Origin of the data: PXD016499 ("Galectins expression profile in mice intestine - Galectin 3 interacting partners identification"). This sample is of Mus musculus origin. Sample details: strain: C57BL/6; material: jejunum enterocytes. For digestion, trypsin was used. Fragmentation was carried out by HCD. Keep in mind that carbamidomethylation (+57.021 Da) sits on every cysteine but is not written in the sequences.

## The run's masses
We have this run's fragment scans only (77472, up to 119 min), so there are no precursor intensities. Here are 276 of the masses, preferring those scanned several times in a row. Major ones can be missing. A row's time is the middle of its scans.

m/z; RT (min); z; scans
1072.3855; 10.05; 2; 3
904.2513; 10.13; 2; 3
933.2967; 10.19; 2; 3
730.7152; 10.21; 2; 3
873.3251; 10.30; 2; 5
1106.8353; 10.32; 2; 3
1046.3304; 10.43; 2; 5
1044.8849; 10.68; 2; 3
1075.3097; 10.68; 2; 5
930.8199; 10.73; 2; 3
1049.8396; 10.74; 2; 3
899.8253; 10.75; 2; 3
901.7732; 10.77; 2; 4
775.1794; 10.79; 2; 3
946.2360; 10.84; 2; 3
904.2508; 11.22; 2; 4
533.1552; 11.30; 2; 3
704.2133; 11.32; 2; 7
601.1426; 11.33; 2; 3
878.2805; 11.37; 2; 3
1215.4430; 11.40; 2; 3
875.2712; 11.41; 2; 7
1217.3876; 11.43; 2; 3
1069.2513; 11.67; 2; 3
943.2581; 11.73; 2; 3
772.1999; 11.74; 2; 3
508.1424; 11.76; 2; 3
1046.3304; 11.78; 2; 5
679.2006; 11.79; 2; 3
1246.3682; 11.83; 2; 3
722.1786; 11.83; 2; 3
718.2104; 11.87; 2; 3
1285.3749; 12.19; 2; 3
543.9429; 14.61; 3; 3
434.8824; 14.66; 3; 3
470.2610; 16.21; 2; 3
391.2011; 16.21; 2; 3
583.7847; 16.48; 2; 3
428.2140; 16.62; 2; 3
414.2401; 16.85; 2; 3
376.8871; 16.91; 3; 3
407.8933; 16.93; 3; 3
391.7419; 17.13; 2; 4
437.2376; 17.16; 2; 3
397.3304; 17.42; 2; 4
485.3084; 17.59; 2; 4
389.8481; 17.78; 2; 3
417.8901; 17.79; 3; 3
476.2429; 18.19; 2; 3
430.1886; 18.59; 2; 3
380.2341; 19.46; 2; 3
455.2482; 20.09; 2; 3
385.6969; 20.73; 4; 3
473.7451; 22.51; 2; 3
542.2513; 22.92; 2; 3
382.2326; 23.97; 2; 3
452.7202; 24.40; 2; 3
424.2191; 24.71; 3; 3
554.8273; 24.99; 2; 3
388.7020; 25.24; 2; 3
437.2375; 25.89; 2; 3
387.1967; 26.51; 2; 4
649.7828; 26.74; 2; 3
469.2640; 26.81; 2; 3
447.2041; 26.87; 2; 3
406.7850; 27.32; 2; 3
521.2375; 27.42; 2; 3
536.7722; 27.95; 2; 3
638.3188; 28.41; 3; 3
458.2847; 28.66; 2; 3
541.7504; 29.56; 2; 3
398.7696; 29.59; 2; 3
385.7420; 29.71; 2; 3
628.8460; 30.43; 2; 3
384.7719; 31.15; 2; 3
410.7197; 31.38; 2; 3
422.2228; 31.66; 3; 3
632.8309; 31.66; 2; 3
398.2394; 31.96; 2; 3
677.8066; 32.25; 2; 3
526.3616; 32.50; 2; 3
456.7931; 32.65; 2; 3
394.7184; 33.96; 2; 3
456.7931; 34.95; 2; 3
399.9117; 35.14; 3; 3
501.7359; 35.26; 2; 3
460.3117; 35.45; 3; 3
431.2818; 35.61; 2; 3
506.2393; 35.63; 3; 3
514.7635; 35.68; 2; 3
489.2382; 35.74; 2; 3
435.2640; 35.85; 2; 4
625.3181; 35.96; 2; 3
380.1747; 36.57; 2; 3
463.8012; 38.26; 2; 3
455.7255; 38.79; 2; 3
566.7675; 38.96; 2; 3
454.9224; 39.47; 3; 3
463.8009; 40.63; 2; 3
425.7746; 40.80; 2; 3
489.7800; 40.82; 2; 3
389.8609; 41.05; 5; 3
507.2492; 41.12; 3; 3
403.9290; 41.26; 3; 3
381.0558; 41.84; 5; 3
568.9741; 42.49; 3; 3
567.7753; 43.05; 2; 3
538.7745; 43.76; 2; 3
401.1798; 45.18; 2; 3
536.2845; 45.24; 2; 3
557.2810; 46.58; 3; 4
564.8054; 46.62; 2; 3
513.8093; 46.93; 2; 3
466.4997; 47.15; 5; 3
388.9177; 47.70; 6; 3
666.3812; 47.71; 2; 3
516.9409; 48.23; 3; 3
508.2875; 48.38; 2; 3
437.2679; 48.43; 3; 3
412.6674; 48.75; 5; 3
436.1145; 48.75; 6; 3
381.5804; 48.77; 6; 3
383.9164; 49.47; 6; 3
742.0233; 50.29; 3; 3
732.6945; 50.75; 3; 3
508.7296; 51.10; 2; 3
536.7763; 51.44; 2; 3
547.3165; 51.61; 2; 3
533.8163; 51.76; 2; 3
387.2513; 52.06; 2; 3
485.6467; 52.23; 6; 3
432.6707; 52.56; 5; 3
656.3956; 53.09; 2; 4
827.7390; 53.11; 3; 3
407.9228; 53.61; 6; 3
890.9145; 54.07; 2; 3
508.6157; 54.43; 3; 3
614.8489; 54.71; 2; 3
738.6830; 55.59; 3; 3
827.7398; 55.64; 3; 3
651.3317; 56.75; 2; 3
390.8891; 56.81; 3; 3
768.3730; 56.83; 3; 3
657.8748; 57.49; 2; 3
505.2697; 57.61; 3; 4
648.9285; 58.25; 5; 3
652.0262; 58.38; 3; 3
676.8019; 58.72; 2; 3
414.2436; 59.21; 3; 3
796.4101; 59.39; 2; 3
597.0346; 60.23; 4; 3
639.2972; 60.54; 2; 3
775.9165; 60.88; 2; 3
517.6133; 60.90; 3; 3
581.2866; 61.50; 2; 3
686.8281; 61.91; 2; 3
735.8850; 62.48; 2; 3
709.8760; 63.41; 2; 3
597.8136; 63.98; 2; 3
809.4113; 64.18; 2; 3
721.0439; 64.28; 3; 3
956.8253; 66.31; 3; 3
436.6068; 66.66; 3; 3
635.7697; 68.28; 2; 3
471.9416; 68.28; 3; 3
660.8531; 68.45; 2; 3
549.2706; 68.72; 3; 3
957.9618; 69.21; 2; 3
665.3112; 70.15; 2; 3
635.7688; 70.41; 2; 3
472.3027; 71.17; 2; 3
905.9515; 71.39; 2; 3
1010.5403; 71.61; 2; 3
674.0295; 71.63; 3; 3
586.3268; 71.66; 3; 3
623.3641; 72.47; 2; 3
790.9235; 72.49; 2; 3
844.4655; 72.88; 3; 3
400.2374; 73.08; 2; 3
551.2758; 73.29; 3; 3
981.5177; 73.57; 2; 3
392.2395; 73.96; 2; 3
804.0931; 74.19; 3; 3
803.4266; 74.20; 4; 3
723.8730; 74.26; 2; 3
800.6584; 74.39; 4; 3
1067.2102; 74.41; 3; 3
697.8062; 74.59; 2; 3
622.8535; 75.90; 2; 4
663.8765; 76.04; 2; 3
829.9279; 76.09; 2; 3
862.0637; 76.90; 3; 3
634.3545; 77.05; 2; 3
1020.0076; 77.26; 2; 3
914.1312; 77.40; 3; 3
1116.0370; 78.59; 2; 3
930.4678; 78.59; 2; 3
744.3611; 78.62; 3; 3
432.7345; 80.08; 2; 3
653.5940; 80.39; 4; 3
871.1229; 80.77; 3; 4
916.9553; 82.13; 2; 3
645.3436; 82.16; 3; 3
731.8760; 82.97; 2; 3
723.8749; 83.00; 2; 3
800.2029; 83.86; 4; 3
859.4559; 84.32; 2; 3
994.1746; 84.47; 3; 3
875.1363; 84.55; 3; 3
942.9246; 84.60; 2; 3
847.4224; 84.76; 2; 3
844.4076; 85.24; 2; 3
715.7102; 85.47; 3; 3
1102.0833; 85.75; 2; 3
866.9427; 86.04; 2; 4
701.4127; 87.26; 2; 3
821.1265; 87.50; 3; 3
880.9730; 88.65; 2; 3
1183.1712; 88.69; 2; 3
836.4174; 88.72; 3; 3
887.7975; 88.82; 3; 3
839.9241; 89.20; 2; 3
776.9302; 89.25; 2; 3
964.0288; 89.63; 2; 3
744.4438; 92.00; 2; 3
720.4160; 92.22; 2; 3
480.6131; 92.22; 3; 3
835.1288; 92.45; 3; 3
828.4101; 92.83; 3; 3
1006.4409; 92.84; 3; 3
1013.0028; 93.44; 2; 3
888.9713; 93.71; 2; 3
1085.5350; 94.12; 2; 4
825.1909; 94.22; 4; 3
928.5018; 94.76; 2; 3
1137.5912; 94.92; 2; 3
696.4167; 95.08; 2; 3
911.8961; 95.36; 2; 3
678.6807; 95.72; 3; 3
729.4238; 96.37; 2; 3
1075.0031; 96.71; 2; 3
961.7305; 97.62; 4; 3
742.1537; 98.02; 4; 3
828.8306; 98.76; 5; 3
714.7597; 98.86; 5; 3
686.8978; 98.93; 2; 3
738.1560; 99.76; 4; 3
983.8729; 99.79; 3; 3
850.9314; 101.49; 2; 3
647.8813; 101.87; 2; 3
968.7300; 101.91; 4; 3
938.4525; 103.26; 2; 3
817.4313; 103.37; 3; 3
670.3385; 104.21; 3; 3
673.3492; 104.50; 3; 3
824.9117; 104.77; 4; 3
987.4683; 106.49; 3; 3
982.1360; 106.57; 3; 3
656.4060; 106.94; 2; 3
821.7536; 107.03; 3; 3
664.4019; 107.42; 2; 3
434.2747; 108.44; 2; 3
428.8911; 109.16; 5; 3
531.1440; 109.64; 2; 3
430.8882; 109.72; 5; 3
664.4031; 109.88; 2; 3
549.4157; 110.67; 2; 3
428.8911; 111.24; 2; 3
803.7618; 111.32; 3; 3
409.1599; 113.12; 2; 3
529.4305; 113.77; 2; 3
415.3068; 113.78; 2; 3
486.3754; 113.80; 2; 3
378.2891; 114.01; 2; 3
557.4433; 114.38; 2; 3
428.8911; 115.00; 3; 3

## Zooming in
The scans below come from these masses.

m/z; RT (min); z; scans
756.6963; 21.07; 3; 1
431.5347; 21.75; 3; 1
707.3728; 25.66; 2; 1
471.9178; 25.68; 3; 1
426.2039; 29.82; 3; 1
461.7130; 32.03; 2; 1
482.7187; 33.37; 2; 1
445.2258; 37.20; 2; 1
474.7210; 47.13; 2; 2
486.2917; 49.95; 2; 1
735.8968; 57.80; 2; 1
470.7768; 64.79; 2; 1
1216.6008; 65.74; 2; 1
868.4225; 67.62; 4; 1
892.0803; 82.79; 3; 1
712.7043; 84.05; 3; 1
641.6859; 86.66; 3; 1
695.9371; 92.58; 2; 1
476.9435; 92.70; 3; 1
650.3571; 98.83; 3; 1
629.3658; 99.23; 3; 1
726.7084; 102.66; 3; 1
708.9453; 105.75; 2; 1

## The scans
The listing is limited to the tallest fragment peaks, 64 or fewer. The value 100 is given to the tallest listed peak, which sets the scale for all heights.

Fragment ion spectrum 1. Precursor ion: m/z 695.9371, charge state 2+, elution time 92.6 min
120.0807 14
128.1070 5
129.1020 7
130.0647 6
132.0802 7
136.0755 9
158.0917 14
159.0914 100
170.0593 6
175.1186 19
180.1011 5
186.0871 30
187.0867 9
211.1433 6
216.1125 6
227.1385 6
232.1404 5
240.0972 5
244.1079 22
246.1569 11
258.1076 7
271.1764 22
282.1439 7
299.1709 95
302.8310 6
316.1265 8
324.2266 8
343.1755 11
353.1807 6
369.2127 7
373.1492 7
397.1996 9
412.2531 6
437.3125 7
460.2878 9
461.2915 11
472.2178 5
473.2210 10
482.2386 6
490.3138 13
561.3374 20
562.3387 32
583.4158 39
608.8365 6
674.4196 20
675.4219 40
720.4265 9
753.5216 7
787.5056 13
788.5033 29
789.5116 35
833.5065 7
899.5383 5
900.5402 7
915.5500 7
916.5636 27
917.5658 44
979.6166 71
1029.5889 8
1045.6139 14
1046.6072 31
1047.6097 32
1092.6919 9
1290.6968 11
What each peak is: 299.1709 = b3, 979.6166 = y9, 583.4158 = y5, 186.0871 = b2, 271.1764 = a3, 158.0917 = a2, 490.3138 = y9 2+, 1092.6919 = y10, 324.2266 = internal LLP, 129.1020 = y1-H2O, 282.1439 = b3-NH3, 437.3125 = internal IPLL, 753.5216 = y7, 412.2531 = b4
Proposed sequence: NALLPEGIPLLLK
Match probability: 90%

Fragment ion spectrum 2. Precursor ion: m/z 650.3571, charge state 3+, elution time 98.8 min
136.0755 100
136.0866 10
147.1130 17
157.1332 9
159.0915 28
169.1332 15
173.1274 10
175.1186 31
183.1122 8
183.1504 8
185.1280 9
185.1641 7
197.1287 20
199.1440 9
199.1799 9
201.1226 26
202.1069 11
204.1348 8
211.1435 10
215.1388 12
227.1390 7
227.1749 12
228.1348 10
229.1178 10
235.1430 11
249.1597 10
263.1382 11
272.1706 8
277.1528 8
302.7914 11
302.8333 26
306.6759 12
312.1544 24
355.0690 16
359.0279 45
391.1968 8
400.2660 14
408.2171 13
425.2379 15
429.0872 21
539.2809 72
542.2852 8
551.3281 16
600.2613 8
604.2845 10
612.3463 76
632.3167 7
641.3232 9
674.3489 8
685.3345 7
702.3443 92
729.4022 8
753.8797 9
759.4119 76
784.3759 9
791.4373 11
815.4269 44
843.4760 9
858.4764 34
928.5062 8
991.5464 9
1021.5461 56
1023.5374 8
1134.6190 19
What each peak is: 136.0755 = imm. Y, 702.3443 = b6, 612.3463 = y5, 759.4119 = y6, 539.2809 = b5, 1021.5461 = y8, 815.4269 = b7, 858.4764 = y7, 201.1226 = internal DL-CO, 312.1544 = b3, 197.1287 = b2, 1134.6190 = y9, 147.1130 = y1, 425.2379 = b4, 169.1332 = a2, 400.2660 = y3, 306.6759 = y5 2+, 227.1749 = internal LI, 263.1382 = internal YV, 235.1430 = internal YV-CO, 249.1597 = internal YL-CO, 228.1348 = internal LN, 229.1178 = internal DL, 199.1799 = internal LI-CO, 277.1528 = internal YL, 391.1968 = internal LNY, 674.3489 = a6, 928.5062 = b8, 227.1390 = y2-NH3
Proposed sequence: [Delta:H(2)C(2)]-LGDLNYLIYVFPDRPK
Match probability: 90%

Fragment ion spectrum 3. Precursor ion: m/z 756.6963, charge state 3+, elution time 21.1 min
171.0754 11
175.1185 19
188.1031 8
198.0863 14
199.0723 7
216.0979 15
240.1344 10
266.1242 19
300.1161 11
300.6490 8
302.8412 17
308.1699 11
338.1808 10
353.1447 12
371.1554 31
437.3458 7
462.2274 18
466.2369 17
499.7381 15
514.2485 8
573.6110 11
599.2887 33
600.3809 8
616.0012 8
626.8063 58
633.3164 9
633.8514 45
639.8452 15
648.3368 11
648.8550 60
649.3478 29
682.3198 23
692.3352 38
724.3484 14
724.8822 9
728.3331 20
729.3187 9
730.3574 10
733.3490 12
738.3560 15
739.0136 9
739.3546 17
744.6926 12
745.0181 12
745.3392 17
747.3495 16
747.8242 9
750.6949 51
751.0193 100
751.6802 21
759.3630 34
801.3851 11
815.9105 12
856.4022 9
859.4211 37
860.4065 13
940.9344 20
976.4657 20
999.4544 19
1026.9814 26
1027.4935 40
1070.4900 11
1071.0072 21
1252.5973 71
What each peak is: 751.0193 = parent-NH3 3+, 1252.5973 = y11, 626.8063 = y11 2+, 750.6949 = parent-H2O 3+, 1027.4935 = y9, 859.4211 = y15 2+, 759.3630 = y13 2+, 599.2887 = y5, 371.1554 = b4-NH3, 1026.9814 = y18 2+, 682.3198 = y12-NH3 2+, 976.4657 = y17 2+, 728.3331 = y6, 175.1185 = y1, 999.4544 = b9-NH3, 266.1242 = internal HQ, 462.2274 = y4, 466.2369 = internal SLHQ, 216.0979 = b2, 499.7381 = b9-H2O 2+, 198.0863 = b2-H2O, 733.3490 = b7-H2O, 815.9105 = y14 2+, 300.1161 = b3-NH3, 338.1808 = internal SLH, 188.1031 = a2, 514.2485 = y9 2+, 199.0723 = b2-NH3
Proposed sequence: QSTAYSLHQPQGNKEHGTER
Match probability: 99%

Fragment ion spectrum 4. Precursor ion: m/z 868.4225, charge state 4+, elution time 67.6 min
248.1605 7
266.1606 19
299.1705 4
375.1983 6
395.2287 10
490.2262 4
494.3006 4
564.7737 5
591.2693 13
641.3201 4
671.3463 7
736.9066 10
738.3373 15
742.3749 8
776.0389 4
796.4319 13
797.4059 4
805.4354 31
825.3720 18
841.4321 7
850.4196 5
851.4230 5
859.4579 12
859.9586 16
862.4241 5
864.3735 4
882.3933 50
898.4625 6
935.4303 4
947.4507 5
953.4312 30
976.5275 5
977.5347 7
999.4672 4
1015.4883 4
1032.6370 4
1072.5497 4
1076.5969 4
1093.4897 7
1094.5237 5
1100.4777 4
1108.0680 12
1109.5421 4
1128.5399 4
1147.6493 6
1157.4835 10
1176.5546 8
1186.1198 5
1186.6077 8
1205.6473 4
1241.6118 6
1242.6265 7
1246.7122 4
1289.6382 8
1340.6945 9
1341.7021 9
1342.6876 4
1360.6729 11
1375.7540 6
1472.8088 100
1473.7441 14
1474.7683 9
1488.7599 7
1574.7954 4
What each peak is: 882.3933 = y8, 953.4312 = y9, 825.3720 = y7, 738.3373 = y6, 1473.7441 = b14, 591.2693 = y5, 1108.0680 = b22 2+, 1360.6729 = b13, 1157.4835 = y11, 1289.6382 = b12, 1176.5546 = b11, 1093.4897 = y11-CH4SO, 375.1983 = y3, 1186.1198 = b24 2+, 999.4672 = y20 2+, 1342.6876 = b13-H2O, 935.4303 = y9-H2O, 490.2262 = y4, 1072.5497 = b21 2+, 864.3735 = y8-H2O, 1100.4777 = y10, 1574.7954 = b15, 299.1705 = b3
Proposed sequence: ANLEAFTADKDIAITSDKPAAAVGM[Oxidation]AGSFTDAER
Match probability: 99%

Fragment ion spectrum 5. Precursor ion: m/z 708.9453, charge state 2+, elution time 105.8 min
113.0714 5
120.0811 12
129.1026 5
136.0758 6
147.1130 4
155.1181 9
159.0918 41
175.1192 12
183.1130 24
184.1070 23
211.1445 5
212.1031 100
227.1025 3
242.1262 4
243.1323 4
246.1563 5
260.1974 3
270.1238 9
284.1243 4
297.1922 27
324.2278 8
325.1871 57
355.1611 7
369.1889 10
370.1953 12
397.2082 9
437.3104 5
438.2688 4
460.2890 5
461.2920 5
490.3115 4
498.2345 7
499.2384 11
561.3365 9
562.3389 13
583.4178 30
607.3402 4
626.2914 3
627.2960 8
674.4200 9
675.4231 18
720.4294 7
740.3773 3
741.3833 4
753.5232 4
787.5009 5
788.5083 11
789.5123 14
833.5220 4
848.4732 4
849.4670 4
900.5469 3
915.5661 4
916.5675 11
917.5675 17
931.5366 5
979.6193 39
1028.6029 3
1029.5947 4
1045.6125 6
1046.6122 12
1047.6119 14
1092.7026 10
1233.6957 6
Against scan 1, this peptide measures about 26.02 Da heavier. Recurring here: scan 1's y5, y7, y9, y9 2+ and y10. Moved by the same mass: that scan's b2 to 212.1031, b3 to 325.1871, b4 to 438.2688.
What each peak is: 212.1031 = b2, 325.1871 = b3, 979.6193 = y9, 583.4178 = y5, 297.1922 = a3, 184.1070 = a2, 1092.7026 = y10, 397.2082 = internal LPEG, 324.2278 = internal LLP, 129.1026 = y1-H2O, 113.0714 = a1, 211.1445 = internal LP, 437.3104 = internal IPLL, 490.3115 = y9 2+, 147.1130 = y1, 753.5232 = y7, 284.1243 = internal PEG, 438.2688 = b4, 260.1974 = y2, 227.1025 = internal PE
Proposed sequence: [Delta:H(2)C(2)]-NALLPEGIPLLLK
Match probability: 85%

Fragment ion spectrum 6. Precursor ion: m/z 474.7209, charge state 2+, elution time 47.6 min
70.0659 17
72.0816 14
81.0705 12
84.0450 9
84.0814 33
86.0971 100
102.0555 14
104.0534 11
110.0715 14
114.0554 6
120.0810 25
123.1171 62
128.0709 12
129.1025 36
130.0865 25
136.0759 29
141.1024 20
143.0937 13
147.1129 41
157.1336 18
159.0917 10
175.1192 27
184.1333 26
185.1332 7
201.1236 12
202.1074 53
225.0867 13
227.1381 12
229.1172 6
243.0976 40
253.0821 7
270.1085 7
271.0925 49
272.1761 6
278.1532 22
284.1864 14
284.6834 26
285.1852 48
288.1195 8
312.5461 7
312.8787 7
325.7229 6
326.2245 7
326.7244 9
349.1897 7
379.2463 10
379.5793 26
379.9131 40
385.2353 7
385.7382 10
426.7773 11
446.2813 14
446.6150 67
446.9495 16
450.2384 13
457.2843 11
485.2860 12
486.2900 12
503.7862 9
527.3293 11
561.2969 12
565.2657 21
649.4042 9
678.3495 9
What each peak is: 86.0971 = imm. L/I, 271.0925 = b2, 147.1129 = y1, 243.0976 = a2, 129.1025 = y1-H2O, 84.0814 = imm. K-NH3, 130.0865 = y1-NH3, 278.1532 = y2, 565.2657 = y5, 102.0555 = imm. E, 450.2384 = y4, 128.0709 = a1, 104.0534 = imm. M, 678.3495 = y6, 84.0450 = imm. E-H2O, 288.1195 = internal DTA, 270.1085 = internal DTA-H2O, 349.1897 = y3, 253.0821 = b2-H2O
Proposed sequence: [Delta:H(2)C(2)]-EDIDTAMK
Match probability: 85%

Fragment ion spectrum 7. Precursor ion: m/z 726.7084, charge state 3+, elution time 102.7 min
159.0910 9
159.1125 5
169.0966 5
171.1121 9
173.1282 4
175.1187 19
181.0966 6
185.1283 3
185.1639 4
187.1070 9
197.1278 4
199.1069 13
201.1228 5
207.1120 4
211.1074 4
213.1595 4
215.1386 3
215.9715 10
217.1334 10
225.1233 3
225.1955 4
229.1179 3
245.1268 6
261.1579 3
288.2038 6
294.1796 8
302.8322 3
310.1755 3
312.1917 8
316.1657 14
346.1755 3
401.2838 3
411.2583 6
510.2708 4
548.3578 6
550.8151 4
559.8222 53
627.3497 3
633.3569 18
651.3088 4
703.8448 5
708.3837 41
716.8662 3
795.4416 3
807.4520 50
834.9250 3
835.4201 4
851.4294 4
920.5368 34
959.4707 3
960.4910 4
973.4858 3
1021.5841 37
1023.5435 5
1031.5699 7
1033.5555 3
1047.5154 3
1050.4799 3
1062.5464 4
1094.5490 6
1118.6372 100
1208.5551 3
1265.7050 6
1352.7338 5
What each peak is: 175.1187 = y1, 1094.5490 = y10, 201.1228 = a2, 211.1074 = b2-H2O, 851.4294 = y7, 651.3088 = y5, 229.1179 = b2, 310.1755 = b3-H2O
Proposed sequence: [Acetyl]-VSVVEPGNFIAATSLYSPER
Match probability: 40%

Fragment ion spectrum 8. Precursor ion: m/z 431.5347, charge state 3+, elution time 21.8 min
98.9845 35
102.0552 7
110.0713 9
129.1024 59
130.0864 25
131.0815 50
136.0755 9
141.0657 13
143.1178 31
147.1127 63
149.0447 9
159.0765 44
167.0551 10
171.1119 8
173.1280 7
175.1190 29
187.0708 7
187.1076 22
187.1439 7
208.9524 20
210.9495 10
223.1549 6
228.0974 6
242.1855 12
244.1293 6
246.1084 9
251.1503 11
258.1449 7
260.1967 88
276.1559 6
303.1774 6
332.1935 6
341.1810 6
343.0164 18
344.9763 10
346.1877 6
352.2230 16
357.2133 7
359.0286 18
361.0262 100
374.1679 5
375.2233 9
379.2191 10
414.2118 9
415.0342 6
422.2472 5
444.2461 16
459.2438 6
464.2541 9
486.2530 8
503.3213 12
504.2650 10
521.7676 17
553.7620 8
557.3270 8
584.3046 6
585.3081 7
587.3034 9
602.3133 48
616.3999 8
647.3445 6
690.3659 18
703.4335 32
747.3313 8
What each peak is: 159.0765 = a2, 175.1190 = y1, 521.7676 = y9-CH4SO 2+, 379.2191 = y6 2+, 553.7620 = y9 2+, 102.0552 = imm. E, 187.0708 = b2
Proposed sequence: GEDSM[Oxidation]PESLRR
Match probability: 55%
Alternative assignments: SVASDDVEDLDK, 5%

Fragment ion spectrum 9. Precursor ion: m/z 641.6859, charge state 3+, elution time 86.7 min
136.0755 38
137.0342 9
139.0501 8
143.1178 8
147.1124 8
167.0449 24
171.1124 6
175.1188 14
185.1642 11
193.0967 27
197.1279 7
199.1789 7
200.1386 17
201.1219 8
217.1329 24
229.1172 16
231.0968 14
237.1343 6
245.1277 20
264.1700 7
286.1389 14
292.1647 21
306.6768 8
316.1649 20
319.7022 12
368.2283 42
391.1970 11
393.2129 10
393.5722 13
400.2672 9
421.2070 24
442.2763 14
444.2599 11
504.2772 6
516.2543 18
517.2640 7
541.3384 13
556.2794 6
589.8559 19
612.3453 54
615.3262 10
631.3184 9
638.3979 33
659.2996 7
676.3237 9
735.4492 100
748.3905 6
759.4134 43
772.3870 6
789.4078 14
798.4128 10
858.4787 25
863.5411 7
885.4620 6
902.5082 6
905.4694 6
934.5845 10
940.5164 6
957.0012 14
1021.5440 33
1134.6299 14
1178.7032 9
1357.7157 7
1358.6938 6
Relative to scan 2, this peptide measures about 26.01 Da lighter. Shared peaks include that scan's y1, y3, y5, y5 2+, y6, y7, y8 and y9. Shifted by that mass: scan 2's b2 to 171.1124, b3 to 286.1389, b6 to 676.3237, b7 to 789.4078, b8 to 902.5082.
What each peak is: 612.3453 = y5, 759.4134 = y6, 136.0755 = imm. Y, 1021.5440 = y8, 858.4787 = y7, 516.2543 = internal FPDR, 1134.6299 = y9, 789.4078 = b7, 286.1389 = b3, 391.1970 = internal LNY, 676.3237 = b6, 400.2672 = y3, 306.6768 = y5 2+, 147.1124 = y1, 143.1178 = a2, 659.2996 = b6-NH3, 902.5082 = b8, 171.1124 = b2, 772.3870 = b7-NH3, 504.2772 = internal LNYL, 905.4694 = y15 2+, 885.4620 = b8-NH3
Proposed sequence: LGDLNYLIYVFPDRPK
Match probability: 99%

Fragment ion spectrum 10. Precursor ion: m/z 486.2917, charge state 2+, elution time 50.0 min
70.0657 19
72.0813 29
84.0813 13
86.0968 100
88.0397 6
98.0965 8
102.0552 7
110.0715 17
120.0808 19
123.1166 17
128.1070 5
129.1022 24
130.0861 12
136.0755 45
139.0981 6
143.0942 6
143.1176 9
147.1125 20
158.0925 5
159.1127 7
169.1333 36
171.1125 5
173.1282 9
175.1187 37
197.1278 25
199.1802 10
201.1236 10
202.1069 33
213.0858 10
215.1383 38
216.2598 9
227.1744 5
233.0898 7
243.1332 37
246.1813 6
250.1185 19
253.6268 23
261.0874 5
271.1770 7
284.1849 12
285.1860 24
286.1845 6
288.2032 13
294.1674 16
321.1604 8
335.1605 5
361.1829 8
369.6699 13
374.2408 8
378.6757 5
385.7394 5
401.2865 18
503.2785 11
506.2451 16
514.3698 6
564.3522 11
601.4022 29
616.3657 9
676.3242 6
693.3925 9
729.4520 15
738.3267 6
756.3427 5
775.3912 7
What each peak is: 86.0968 = imm. L/I, 215.1383 = a2, 243.1332 = b2, 72.0813 = imm. V, 129.1022 = y1-H2O, 147.1125 = y1, 729.4520 = y7, 84.0813 = imm. K-NH3, 130.0861 = y1-NH3, 503.2785 = y5, 616.3657 = y6, 374.2408 = y4, 102.0552 = imm. E, 246.1813 = y2
Proposed sequence: IEIIEGAVK
Match probability: 99%
Likely interfering peptide: RHPDYSVSLLLR [z=3] - 175.1187 = y1, 288.2032 = y2, 294.1674 = b2, 401.2865 = y3, 506.2451 = b4, 514.3698 = y4, 601.4022 = y5, 756.3427 = b6

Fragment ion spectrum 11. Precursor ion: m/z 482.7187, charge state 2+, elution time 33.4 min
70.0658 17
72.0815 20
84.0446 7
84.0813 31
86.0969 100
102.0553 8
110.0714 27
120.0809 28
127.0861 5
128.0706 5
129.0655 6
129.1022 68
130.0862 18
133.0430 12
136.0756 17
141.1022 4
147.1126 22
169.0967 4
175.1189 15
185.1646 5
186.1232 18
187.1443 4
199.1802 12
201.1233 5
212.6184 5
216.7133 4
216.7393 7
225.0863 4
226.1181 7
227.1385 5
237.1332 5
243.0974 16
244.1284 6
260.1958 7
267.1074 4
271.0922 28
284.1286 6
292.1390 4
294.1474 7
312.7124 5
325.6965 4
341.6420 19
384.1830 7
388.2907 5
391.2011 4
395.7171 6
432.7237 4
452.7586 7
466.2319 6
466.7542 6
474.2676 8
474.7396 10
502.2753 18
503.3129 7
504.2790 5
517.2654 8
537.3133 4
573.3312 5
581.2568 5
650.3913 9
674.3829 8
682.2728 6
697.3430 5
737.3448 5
Relative to scan 6, this peptide measures about 16.00 Da heavier. Recurring here: scan 6's b2 and y1. Shifted by that mass: scan 6's y2 to 294.1474, y4 to 466.2319, y5 to 581.2568.
What each peak is: 86.0969 = imm. L/I, 129.1022 = y1-H2O, 84.0813 = imm. K-NH3, 271.0922 = b2, 147.1126 = y1, 130.0862 = y1-NH3, 243.0974 = a2, 102.0553 = imm. E, 84.0446 = imm. E-H2O, 294.1474 = y2, 466.2319 = y4, 128.0706 = a1, 581.2568 = y5
Proposed sequence: [Delta:H(2)C(2)]-EDIDTAM[Oxidation]K
Match probability: 75%

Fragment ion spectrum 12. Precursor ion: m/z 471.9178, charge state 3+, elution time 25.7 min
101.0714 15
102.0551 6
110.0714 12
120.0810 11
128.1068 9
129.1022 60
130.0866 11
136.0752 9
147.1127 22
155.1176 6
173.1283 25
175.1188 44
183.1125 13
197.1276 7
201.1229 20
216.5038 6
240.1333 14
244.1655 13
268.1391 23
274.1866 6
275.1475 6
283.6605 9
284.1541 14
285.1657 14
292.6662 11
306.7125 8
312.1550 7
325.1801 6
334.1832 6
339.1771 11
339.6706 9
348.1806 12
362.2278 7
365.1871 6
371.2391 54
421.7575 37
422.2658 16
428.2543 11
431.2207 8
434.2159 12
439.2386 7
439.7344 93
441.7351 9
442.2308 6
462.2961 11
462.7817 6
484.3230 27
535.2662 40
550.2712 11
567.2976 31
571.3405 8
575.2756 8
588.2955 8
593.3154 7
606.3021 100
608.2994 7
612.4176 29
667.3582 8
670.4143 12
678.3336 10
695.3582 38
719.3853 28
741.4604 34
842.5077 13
What each peak is: 606.3021 = y5, 175.1188 = y1, 535.2662 = y4, 695.3582 = b6, 567.2976 = b5, 719.3853 = y6, 268.1391 = y4 2+, 101.0714 = a1, 284.1541 = b5 2+, 285.1657 = b2, 348.1806 = b6 2+, 434.2159 = y3, 339.1771 = b6-H2O 2+, 550.2712 = b5-NH3, 678.3336 = b6-NH3, 339.6706 = b6-NH3 2+, 667.3582 = a6, 588.2955 = y5-H2O, 439.2386 = b4, 274.1866 = y2, 275.1475 = b5-H2O 2+, 365.1871 = b3-NH3
Proposed sequence: QRPGQQIATCVR
Match probability: 99%

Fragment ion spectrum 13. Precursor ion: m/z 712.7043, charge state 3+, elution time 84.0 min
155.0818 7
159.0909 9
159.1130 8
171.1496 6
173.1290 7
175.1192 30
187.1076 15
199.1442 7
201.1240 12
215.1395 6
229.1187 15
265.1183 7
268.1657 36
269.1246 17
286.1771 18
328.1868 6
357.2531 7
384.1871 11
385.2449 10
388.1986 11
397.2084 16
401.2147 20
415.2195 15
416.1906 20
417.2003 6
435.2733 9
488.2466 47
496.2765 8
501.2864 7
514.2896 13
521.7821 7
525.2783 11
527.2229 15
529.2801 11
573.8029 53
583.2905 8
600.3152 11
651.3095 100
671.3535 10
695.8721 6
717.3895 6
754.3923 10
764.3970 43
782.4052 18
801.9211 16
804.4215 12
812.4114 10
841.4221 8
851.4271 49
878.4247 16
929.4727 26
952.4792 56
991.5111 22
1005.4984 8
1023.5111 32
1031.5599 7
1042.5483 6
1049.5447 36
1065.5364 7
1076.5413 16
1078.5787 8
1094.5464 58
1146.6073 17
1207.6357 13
What each peak is: 651.3095 = y5, 1094.5464 = y10, 952.4792 = y8, 851.4271 = y7, 488.2466 = y4, 764.3970 = y6, 268.1657 = b3-H2O, 1023.5111 = y9, 175.1192 = y1, 929.4727 = b9, 416.1906 = internal PGNF, 401.2147 = y3, 782.4052 = b8, 286.1771 = b3, 269.1246 = internal PGN, 1076.5413 = y10-H2O, 415.2195 = internal SVVE, 187.1076 = b2, 229.1187 = internal VE, 1207.6357 = y11, 514.2896 = b5, 201.1240 = internal SL, 384.1871 = y3-NH3, 600.3152 = internal PGNFIA, 529.2801 = internal PGNFI, 385.2449 = b4, 496.2765 = b5-H2O, 1005.4984 = y9-H2O, 159.1130 = a2, 199.1442 = internal VV, 173.1290 = internal SL-CO, 357.2531 = a4, 155.0818 = internal PG, 328.1868 = internal VVE, 1042.5483 = b10, 171.1496 = internal VV-CO
Proposed sequence: VSVVEPGNFIAATSLYSPER
Match probability: 99%

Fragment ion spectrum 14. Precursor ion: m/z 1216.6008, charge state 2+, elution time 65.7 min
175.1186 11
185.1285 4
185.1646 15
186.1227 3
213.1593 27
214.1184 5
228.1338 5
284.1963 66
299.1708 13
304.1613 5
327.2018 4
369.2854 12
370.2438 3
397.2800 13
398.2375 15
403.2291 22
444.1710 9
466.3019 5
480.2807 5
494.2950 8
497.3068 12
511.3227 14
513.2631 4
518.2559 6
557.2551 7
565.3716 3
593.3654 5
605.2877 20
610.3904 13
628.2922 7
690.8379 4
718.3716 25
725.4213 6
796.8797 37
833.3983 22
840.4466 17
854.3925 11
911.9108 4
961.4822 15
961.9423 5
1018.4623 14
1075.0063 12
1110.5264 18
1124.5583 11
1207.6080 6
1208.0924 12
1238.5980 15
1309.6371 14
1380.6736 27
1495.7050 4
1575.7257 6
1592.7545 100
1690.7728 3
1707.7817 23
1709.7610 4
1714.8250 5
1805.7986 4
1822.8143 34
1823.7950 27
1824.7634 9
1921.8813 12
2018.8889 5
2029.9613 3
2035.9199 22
What each peak is: 1592.7545 = y14, 284.1963 = b3, 796.8797 = y14 2+, 1822.8143 = y16, 1380.6736 = y12, 213.1593 = b2, 718.3716 = y6, 1707.7817 = y15, 403.2291 = y3, 2035.9199 = y18, 833.3983 = y7, 605.2877 = y5, 1110.5264 = y20 2+, 840.4466 = b8, 1238.5980 = y10, 185.1646 = a2, 398.2375 = internal AINV, 511.3227 = b5, 1309.6371 = y11, 1018.4623 = y18 2+, 397.2800 = b4, 610.3904 = b6, 299.1708 = internal AIN, 369.2854 = a4, 1075.0063 = y19 2+, 1208.0924 = parent-NH3 2+, 1921.8813 = y17, 854.3925 = y15 2+, 1124.5583 = y9, 175.1186 = y1, 444.1710 = internal NVDD, 494.2950 = b5-NH3, 518.2559 = y4, 725.4213 = b7, 1575.7257 = y14-NH3, 214.1184 = internal NV, 593.3654 = b6-NH3, 228.1338 = internal IN, 304.1613 = y2, 1714.8250 = b16, 2018.8889 = y18-NH3, 911.9108 = y16 2+, 1495.7050 = y13, 327.2018 = internal INV, 690.8379 = y12 2+, 185.1285 = internal IA, 186.1227 = internal NV-CO, 2029.9613 = b19
Proposed sequence: VIAINVDDPDAANYKDISDVER
Match probability: 99%

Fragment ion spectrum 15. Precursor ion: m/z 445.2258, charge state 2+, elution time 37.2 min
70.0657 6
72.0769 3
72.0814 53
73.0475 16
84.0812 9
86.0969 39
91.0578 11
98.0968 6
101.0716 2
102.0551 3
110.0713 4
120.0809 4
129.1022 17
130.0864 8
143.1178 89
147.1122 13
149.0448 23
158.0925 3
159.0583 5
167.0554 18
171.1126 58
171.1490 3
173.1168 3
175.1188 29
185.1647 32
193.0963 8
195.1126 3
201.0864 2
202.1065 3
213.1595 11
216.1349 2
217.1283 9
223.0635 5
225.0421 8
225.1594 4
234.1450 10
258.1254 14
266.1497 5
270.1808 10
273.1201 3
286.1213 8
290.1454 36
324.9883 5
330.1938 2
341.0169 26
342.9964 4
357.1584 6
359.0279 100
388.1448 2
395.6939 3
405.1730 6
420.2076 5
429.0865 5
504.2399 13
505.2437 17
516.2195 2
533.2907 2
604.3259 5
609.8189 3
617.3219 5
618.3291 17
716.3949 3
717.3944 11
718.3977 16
What each peak is: 72.0814 = imm. V, 86.0969 = imm. L/I, 129.1022 = y1-H2O, 258.1254 = a2, 147.1122 = y1, 234.1450 = y2, 84.0812 = imm. K-NH3, 130.0864 = y1-NH3, 286.1213 = b2, 98.0968 = a1, 357.1584 = b3, 604.3259 = y6, 420.2076 = y4, 102.0551 = imm. E, 533.2907 = y5, 216.1349 = y2-H2O
Proposed sequence: [Delta:H(2)C(2)]-VCALGESK
Match probability: 75%

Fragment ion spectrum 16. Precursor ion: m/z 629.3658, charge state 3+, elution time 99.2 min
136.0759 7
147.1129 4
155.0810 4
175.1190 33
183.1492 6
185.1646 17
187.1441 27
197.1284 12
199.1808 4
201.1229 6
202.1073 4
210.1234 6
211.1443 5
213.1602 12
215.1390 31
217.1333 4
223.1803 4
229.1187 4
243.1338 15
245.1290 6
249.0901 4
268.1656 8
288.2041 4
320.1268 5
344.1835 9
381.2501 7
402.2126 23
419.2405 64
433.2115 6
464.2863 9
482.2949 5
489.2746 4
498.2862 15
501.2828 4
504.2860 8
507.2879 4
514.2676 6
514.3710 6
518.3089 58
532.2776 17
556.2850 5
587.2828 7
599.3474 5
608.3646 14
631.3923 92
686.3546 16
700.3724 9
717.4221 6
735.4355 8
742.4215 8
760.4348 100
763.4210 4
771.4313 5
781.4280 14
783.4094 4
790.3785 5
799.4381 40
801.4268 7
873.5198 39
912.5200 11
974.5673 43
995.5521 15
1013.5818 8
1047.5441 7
What each peak is: 760.4348 = y6, 631.3923 = y5, 419.2405 = y3, 518.3089 = y4, 974.5673 = y8, 799.4381 = b8, 873.5198 = y7, 175.1190 = y1, 215.1390 = internal LT, 187.1441 = internal LT-CO, 402.2126 = y3-NH3, 532.2776 = b5, 185.1646 = a2, 686.3546 = b7, 995.5521 = b10-H2O, 243.1338 = internal LE, 781.4280 = b8-H2O, 197.1284 = internal VP, 213.1602 = b2, 912.5200 = b9, 344.1835 = internal TLE, 742.4215 = y6-H2O, 735.4355 = b8-CH4SO, 268.1656 = internal PGL, 504.2860 = a5, 381.2501 = internal PGLI, 514.2676 = b5-H2O, 245.1290 = internal PF, 433.2115 = internal LTM[Oxidation]A, 210.1234 = y3 2+, 482.2949 = internal PGLIT, 320.1268 = internal TM[Oxidation]A, 249.0901 = internal TM[Oxidation], 501.2828 = y4-NH3, 217.1333 = internal PF-CO, 155.0810 = internal PG
Proposed sequence: VLTM[Oxidation]APGLITLEIVPFR
Match probability: 99%

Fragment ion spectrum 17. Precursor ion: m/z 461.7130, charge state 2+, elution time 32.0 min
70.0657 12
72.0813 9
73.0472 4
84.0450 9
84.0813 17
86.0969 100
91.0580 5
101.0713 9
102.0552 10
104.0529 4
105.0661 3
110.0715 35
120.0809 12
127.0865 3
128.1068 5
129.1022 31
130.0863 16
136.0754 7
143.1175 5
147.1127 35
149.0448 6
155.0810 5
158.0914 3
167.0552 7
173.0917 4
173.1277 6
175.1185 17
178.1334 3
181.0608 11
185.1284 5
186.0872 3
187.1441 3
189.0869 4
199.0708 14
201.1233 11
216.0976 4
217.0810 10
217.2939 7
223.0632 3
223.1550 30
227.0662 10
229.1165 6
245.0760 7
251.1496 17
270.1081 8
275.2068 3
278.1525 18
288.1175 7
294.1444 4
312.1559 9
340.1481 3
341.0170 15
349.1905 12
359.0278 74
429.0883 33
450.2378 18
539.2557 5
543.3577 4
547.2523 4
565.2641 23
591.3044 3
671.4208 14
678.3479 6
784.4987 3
Against scan 6, the neutral mass is about 26.02 Da lighter. Shared peaks include scan 6's y1, y2, y3, y4, y5 and y6. Shifted by that mass: scan 6's b2 to 245.0760.
What each peak is: 86.0969 = imm. L/I, 147.1127 = y1, 129.1022 = y1-H2O, 565.2641 = y5, 450.2378 = y4, 278.1525 = y2, 84.0813 = imm. K-NH3, 130.0863 = y1-NH3, 349.1905 = y3, 102.0552 = a1, 227.0662 = b2-H2O, 217.0810 = a2, 84.0450 = imm. E-H2O, 270.1081 = internal DTA-H2O, 288.1175 = internal DTA, 245.0760 = b2, 678.3479 = y6, 104.0529 = imm. M, 547.2523 = y5-H2O, 340.1481 = b3-H2O
Proposed sequence: EDIDTAMK
Match probability: 99%

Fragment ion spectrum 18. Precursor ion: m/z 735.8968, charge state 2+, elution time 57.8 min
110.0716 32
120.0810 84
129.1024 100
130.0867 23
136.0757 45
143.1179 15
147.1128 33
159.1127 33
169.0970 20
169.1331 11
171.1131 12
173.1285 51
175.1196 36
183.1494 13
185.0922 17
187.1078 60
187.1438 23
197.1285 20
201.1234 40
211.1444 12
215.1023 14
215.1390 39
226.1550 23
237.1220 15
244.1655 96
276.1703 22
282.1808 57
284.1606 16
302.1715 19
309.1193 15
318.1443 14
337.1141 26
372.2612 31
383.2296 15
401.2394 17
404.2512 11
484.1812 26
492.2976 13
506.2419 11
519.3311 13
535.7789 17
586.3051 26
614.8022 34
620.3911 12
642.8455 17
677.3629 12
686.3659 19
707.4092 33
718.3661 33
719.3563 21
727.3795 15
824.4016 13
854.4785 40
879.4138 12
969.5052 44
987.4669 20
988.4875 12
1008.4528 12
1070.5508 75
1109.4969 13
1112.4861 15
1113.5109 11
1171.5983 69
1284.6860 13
What each peak is: 129.1024 = y1-H2O, 244.1655 = y2, 120.0810 = imm. F, 1070.5508 = y9, 1171.5983 = y10, 187.1078 = b2, 282.1808 = b3-H2O, 173.1285 = internal SL-CO, 969.5052 = y8, 201.1234 = internal SL, 854.4785 = y7, 215.1390 = internal LT, 147.1128 = y1, 159.1127 = a2, 707.4092 = y6, 372.2612 = y3, 586.3051 = y10 2+, 226.1550 = y2-H2O, 187.1438 = internal LT-CO, 130.0867 = y1-NH3, 276.1703 = internal FK, 169.0970 = b2-H2O, 197.1285 = internal LT-H2O, 302.1715 = internal SLT, 686.3659 = y12 2+, 535.7789 = y9 2+, 401.2394 = b4, 642.8455 = y11 2+, 284.1606 = internal SLT-H2O, 383.2296 = b4-H2O, 727.3795 = parent-NH3 2+, 1284.6860 = y11, 519.3311 = y4, 677.3629 = y12-H2O 2+
Proposed sequence: VSLTTDFSTFKPK
Match probability: 99%

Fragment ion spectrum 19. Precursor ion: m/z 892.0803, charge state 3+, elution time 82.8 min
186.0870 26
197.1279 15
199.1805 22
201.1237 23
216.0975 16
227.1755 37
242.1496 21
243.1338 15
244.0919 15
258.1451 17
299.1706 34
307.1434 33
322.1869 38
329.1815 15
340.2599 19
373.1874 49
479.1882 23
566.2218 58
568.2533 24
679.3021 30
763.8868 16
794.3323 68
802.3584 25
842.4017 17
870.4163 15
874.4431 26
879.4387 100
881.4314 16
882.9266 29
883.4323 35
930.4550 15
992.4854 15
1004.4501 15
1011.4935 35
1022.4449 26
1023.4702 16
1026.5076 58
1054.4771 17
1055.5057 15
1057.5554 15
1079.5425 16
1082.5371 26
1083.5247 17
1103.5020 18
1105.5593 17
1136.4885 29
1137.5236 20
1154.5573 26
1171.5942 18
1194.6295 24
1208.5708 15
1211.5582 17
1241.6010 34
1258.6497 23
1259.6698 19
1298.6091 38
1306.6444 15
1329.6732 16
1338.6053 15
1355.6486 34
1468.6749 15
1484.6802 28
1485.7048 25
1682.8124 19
What each peak is: 794.3323 = y7, 566.2218 = y5, 307.1434 = y2, 679.3021 = y6, 1136.4885 = y10, 1022.4449 = y9, 479.1882 = y4, 242.1496 = b3, 258.1451 = internal ISG, 1105.5593 = b10, 329.1815 = b4, 992.4854 = b9
Proposed sequence: GLASLFQM[Oxidation]QLSSGTTNEVDISGDCK
Match probability: 99%

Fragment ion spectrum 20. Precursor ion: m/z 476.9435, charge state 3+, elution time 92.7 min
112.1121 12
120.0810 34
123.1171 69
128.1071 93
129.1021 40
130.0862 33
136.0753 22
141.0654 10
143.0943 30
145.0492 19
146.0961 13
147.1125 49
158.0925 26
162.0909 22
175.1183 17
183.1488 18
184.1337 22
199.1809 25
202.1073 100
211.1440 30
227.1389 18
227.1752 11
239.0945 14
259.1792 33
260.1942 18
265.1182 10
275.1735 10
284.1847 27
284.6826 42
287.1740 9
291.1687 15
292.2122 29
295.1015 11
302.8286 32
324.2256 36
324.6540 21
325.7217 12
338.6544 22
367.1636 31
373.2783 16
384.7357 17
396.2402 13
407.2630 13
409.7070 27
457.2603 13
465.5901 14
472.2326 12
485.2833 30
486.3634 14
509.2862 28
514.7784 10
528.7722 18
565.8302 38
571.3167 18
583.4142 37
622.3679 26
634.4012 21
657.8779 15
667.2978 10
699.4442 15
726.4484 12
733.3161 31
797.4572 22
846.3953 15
Compared with scan 5, the neutral mass is about 11.93 Da heavier. The peaks in common include scan 5's y1, y2 and y5.
What each peak is: 147.1125 = y1, 129.1021 = y1-H2O, 565.8302 = y10 2+, 583.4142 = y5, 324.2256 = internal LLP, 130.0862 = y1-NH3, 733.3161 = b7, 292.2122 = y5 2+, 509.2862 = y9 2+, 158.0925 = a2, 622.3679 = y11 2+, 260.1942 = y2, 373.2783 = y3, 846.3953 = b8, 657.8779 = y12 2+, 486.3634 = y4
Proposed sequence: NALLPEGIPLLLK plus a calcium ion in place of two protons (+37.947 Da), site not determined
Match probability: 90%

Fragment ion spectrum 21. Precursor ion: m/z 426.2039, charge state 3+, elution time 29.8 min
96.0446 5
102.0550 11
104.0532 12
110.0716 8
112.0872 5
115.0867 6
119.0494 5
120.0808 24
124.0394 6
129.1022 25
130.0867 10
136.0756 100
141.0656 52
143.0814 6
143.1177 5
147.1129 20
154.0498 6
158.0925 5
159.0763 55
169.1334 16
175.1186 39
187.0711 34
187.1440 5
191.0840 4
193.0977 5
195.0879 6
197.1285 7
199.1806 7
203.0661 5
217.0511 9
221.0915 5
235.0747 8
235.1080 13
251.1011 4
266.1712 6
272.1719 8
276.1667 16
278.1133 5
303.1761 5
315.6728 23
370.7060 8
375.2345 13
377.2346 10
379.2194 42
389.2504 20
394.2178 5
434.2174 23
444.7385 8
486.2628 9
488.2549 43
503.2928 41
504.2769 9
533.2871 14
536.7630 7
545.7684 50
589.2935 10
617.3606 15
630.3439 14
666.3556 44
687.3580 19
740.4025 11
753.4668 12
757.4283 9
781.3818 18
What each peak is: 159.0763 = a2, 545.7684 = y9 2+, 488.2549 = y8 2+, 379.2194 = y6 2+, 175.1186 = y1, 187.0711 = b2, 104.0532 = imm. M, 102.0550 = imm. E, 740.4025 = y6-NH3, 486.2628 = internal ESLR, 757.4283 = y6, 370.7060 = y6-NH3 2+, 444.7385 = y7 2+, 536.7630 = y9-H2O 2+, 266.1712 = y4 2+, 112.0872 = imm. R-NH3, 158.0925 = y1-NH3
Proposed sequence: GEDSMPESLRR
Match probability: 99%

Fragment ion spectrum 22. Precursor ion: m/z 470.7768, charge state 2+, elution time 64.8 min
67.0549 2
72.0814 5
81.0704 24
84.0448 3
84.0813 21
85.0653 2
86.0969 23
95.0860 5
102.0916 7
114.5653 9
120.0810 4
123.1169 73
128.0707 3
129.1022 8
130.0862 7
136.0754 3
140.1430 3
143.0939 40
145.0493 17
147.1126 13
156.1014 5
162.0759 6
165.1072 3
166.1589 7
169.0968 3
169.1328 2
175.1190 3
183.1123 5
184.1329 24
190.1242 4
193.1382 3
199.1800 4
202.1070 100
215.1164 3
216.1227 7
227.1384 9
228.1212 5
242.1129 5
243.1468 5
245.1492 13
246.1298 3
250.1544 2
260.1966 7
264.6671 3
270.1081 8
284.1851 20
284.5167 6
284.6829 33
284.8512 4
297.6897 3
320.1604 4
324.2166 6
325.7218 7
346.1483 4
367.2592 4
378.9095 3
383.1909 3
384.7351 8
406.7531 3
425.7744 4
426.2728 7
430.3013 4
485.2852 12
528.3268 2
What each peak is: 86.0969 = imm. L/I, 84.0813 = imm. K-NH3, 147.1126 = y1, 270.1081 = b2, 384.7351 = y7-NH3 2+, 129.1022 = y1-H2O, 260.1966 = y2, 130.0862 = y1-NH3, 242.1129 = a2, 72.0814 = imm. V, 430.3013 = y4, 128.0707 = a1, 383.1909 = b3, 84.0448 = imm. E-H2O
Proposed sequence: [Delta:H(2)C(2)]-ENLQAVLK
Match probability: 40%

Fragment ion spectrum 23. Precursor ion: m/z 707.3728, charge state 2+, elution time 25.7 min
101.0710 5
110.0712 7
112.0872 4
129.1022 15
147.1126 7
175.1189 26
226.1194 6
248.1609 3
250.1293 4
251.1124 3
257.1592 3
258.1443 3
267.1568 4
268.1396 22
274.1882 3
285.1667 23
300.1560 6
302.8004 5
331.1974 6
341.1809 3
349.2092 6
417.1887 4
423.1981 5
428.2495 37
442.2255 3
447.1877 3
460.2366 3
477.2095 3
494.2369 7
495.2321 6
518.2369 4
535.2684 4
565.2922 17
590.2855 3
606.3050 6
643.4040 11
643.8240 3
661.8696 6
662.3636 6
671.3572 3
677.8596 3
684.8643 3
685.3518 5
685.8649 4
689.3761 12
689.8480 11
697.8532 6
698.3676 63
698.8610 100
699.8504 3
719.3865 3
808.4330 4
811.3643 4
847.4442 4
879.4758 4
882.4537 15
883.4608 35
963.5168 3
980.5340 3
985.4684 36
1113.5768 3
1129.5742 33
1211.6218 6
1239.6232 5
Same neutral mass as scan 12, at another charge and at about the same time. The peaks in common include that scan's b2, y1, y2, y4, y5 and y6.
What each peak is: 698.8610 = parent-NH3 2+, 698.3676 = parent-H2O 2+, 1129.5742 = y10, 175.1189 = y1, 285.1667 = b2, 268.1396 = b2-NH3, 565.2922 = y10 2+, 606.3050 = y5, 101.0710 = a1, 1239.6232 = b11, 879.4758 = b8, 417.1887 = y3-NH3, 808.4330 = b7, 267.1568 = b2-H2O, 535.2684 = y4, 518.2369 = y4-NH3, 112.0872 = imm. R-NH3, 847.4442 = y7, 719.3865 = y6, 980.5340 = b9, 274.1882 = y2, 963.5168 = b9-NH3, 257.1592 = y2-NH3
Proposed sequence: QRPGQQIATCVR
Match probability: 99%

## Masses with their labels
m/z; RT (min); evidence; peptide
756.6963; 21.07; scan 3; QSTAYSLHQPQGNKEHGTER
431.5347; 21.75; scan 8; GEDSM[Oxidation]PESLRR (uncertain)
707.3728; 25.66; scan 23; QRPGQQIATCVR
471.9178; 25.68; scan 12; QRPGQQIATCVR
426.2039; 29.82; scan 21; GEDSMPESLRR
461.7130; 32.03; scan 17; EDIDTAMK
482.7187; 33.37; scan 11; [Delta:H(2)C(2)]-EDIDTAM[Oxidation]K (uncertain)
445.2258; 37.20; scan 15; [Delta:H(2)C(2)]-VCALGESK (uncertain)
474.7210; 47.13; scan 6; [Delta:H(2)C(2)]-EDIDTAMK
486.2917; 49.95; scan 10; IEIIEGAVK
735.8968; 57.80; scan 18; VSLTTDFSTFKPK
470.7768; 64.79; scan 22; [Delta:H(2)C(2)]-ENLQAVLK (only a guess)
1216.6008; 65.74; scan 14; VIAINVDDPDAANYKDISDVER
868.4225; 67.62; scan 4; ANLEAFTADKDIAITSDKPAAAVGM[Oxidation]AGSFTDAER
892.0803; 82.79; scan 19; GLASLFQM[Oxidation]QLSSGTTNEVDISGDCK
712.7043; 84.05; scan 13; VSVVEPGNFIAATSLYSPER
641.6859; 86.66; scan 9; LGDLNYLIYVFPDRPK
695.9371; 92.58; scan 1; NALLPEGIPLLLK
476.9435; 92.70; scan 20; NALLPEGIPLLLK plus a calcium ion in place of two protons (+37.947 Da), site not determined
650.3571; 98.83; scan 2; [Delta:H(2)C(2)]-LGDLNYLIYVFPDRPK
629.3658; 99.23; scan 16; VLTM[Oxidation]APGLITLEIVPFR
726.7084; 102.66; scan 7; [Acetyl]-VSVVEPGNFIAATSLYSPER (only a guess)
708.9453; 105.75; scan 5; [Delta:H(2)C(2)]-NALLPEGIPLLLK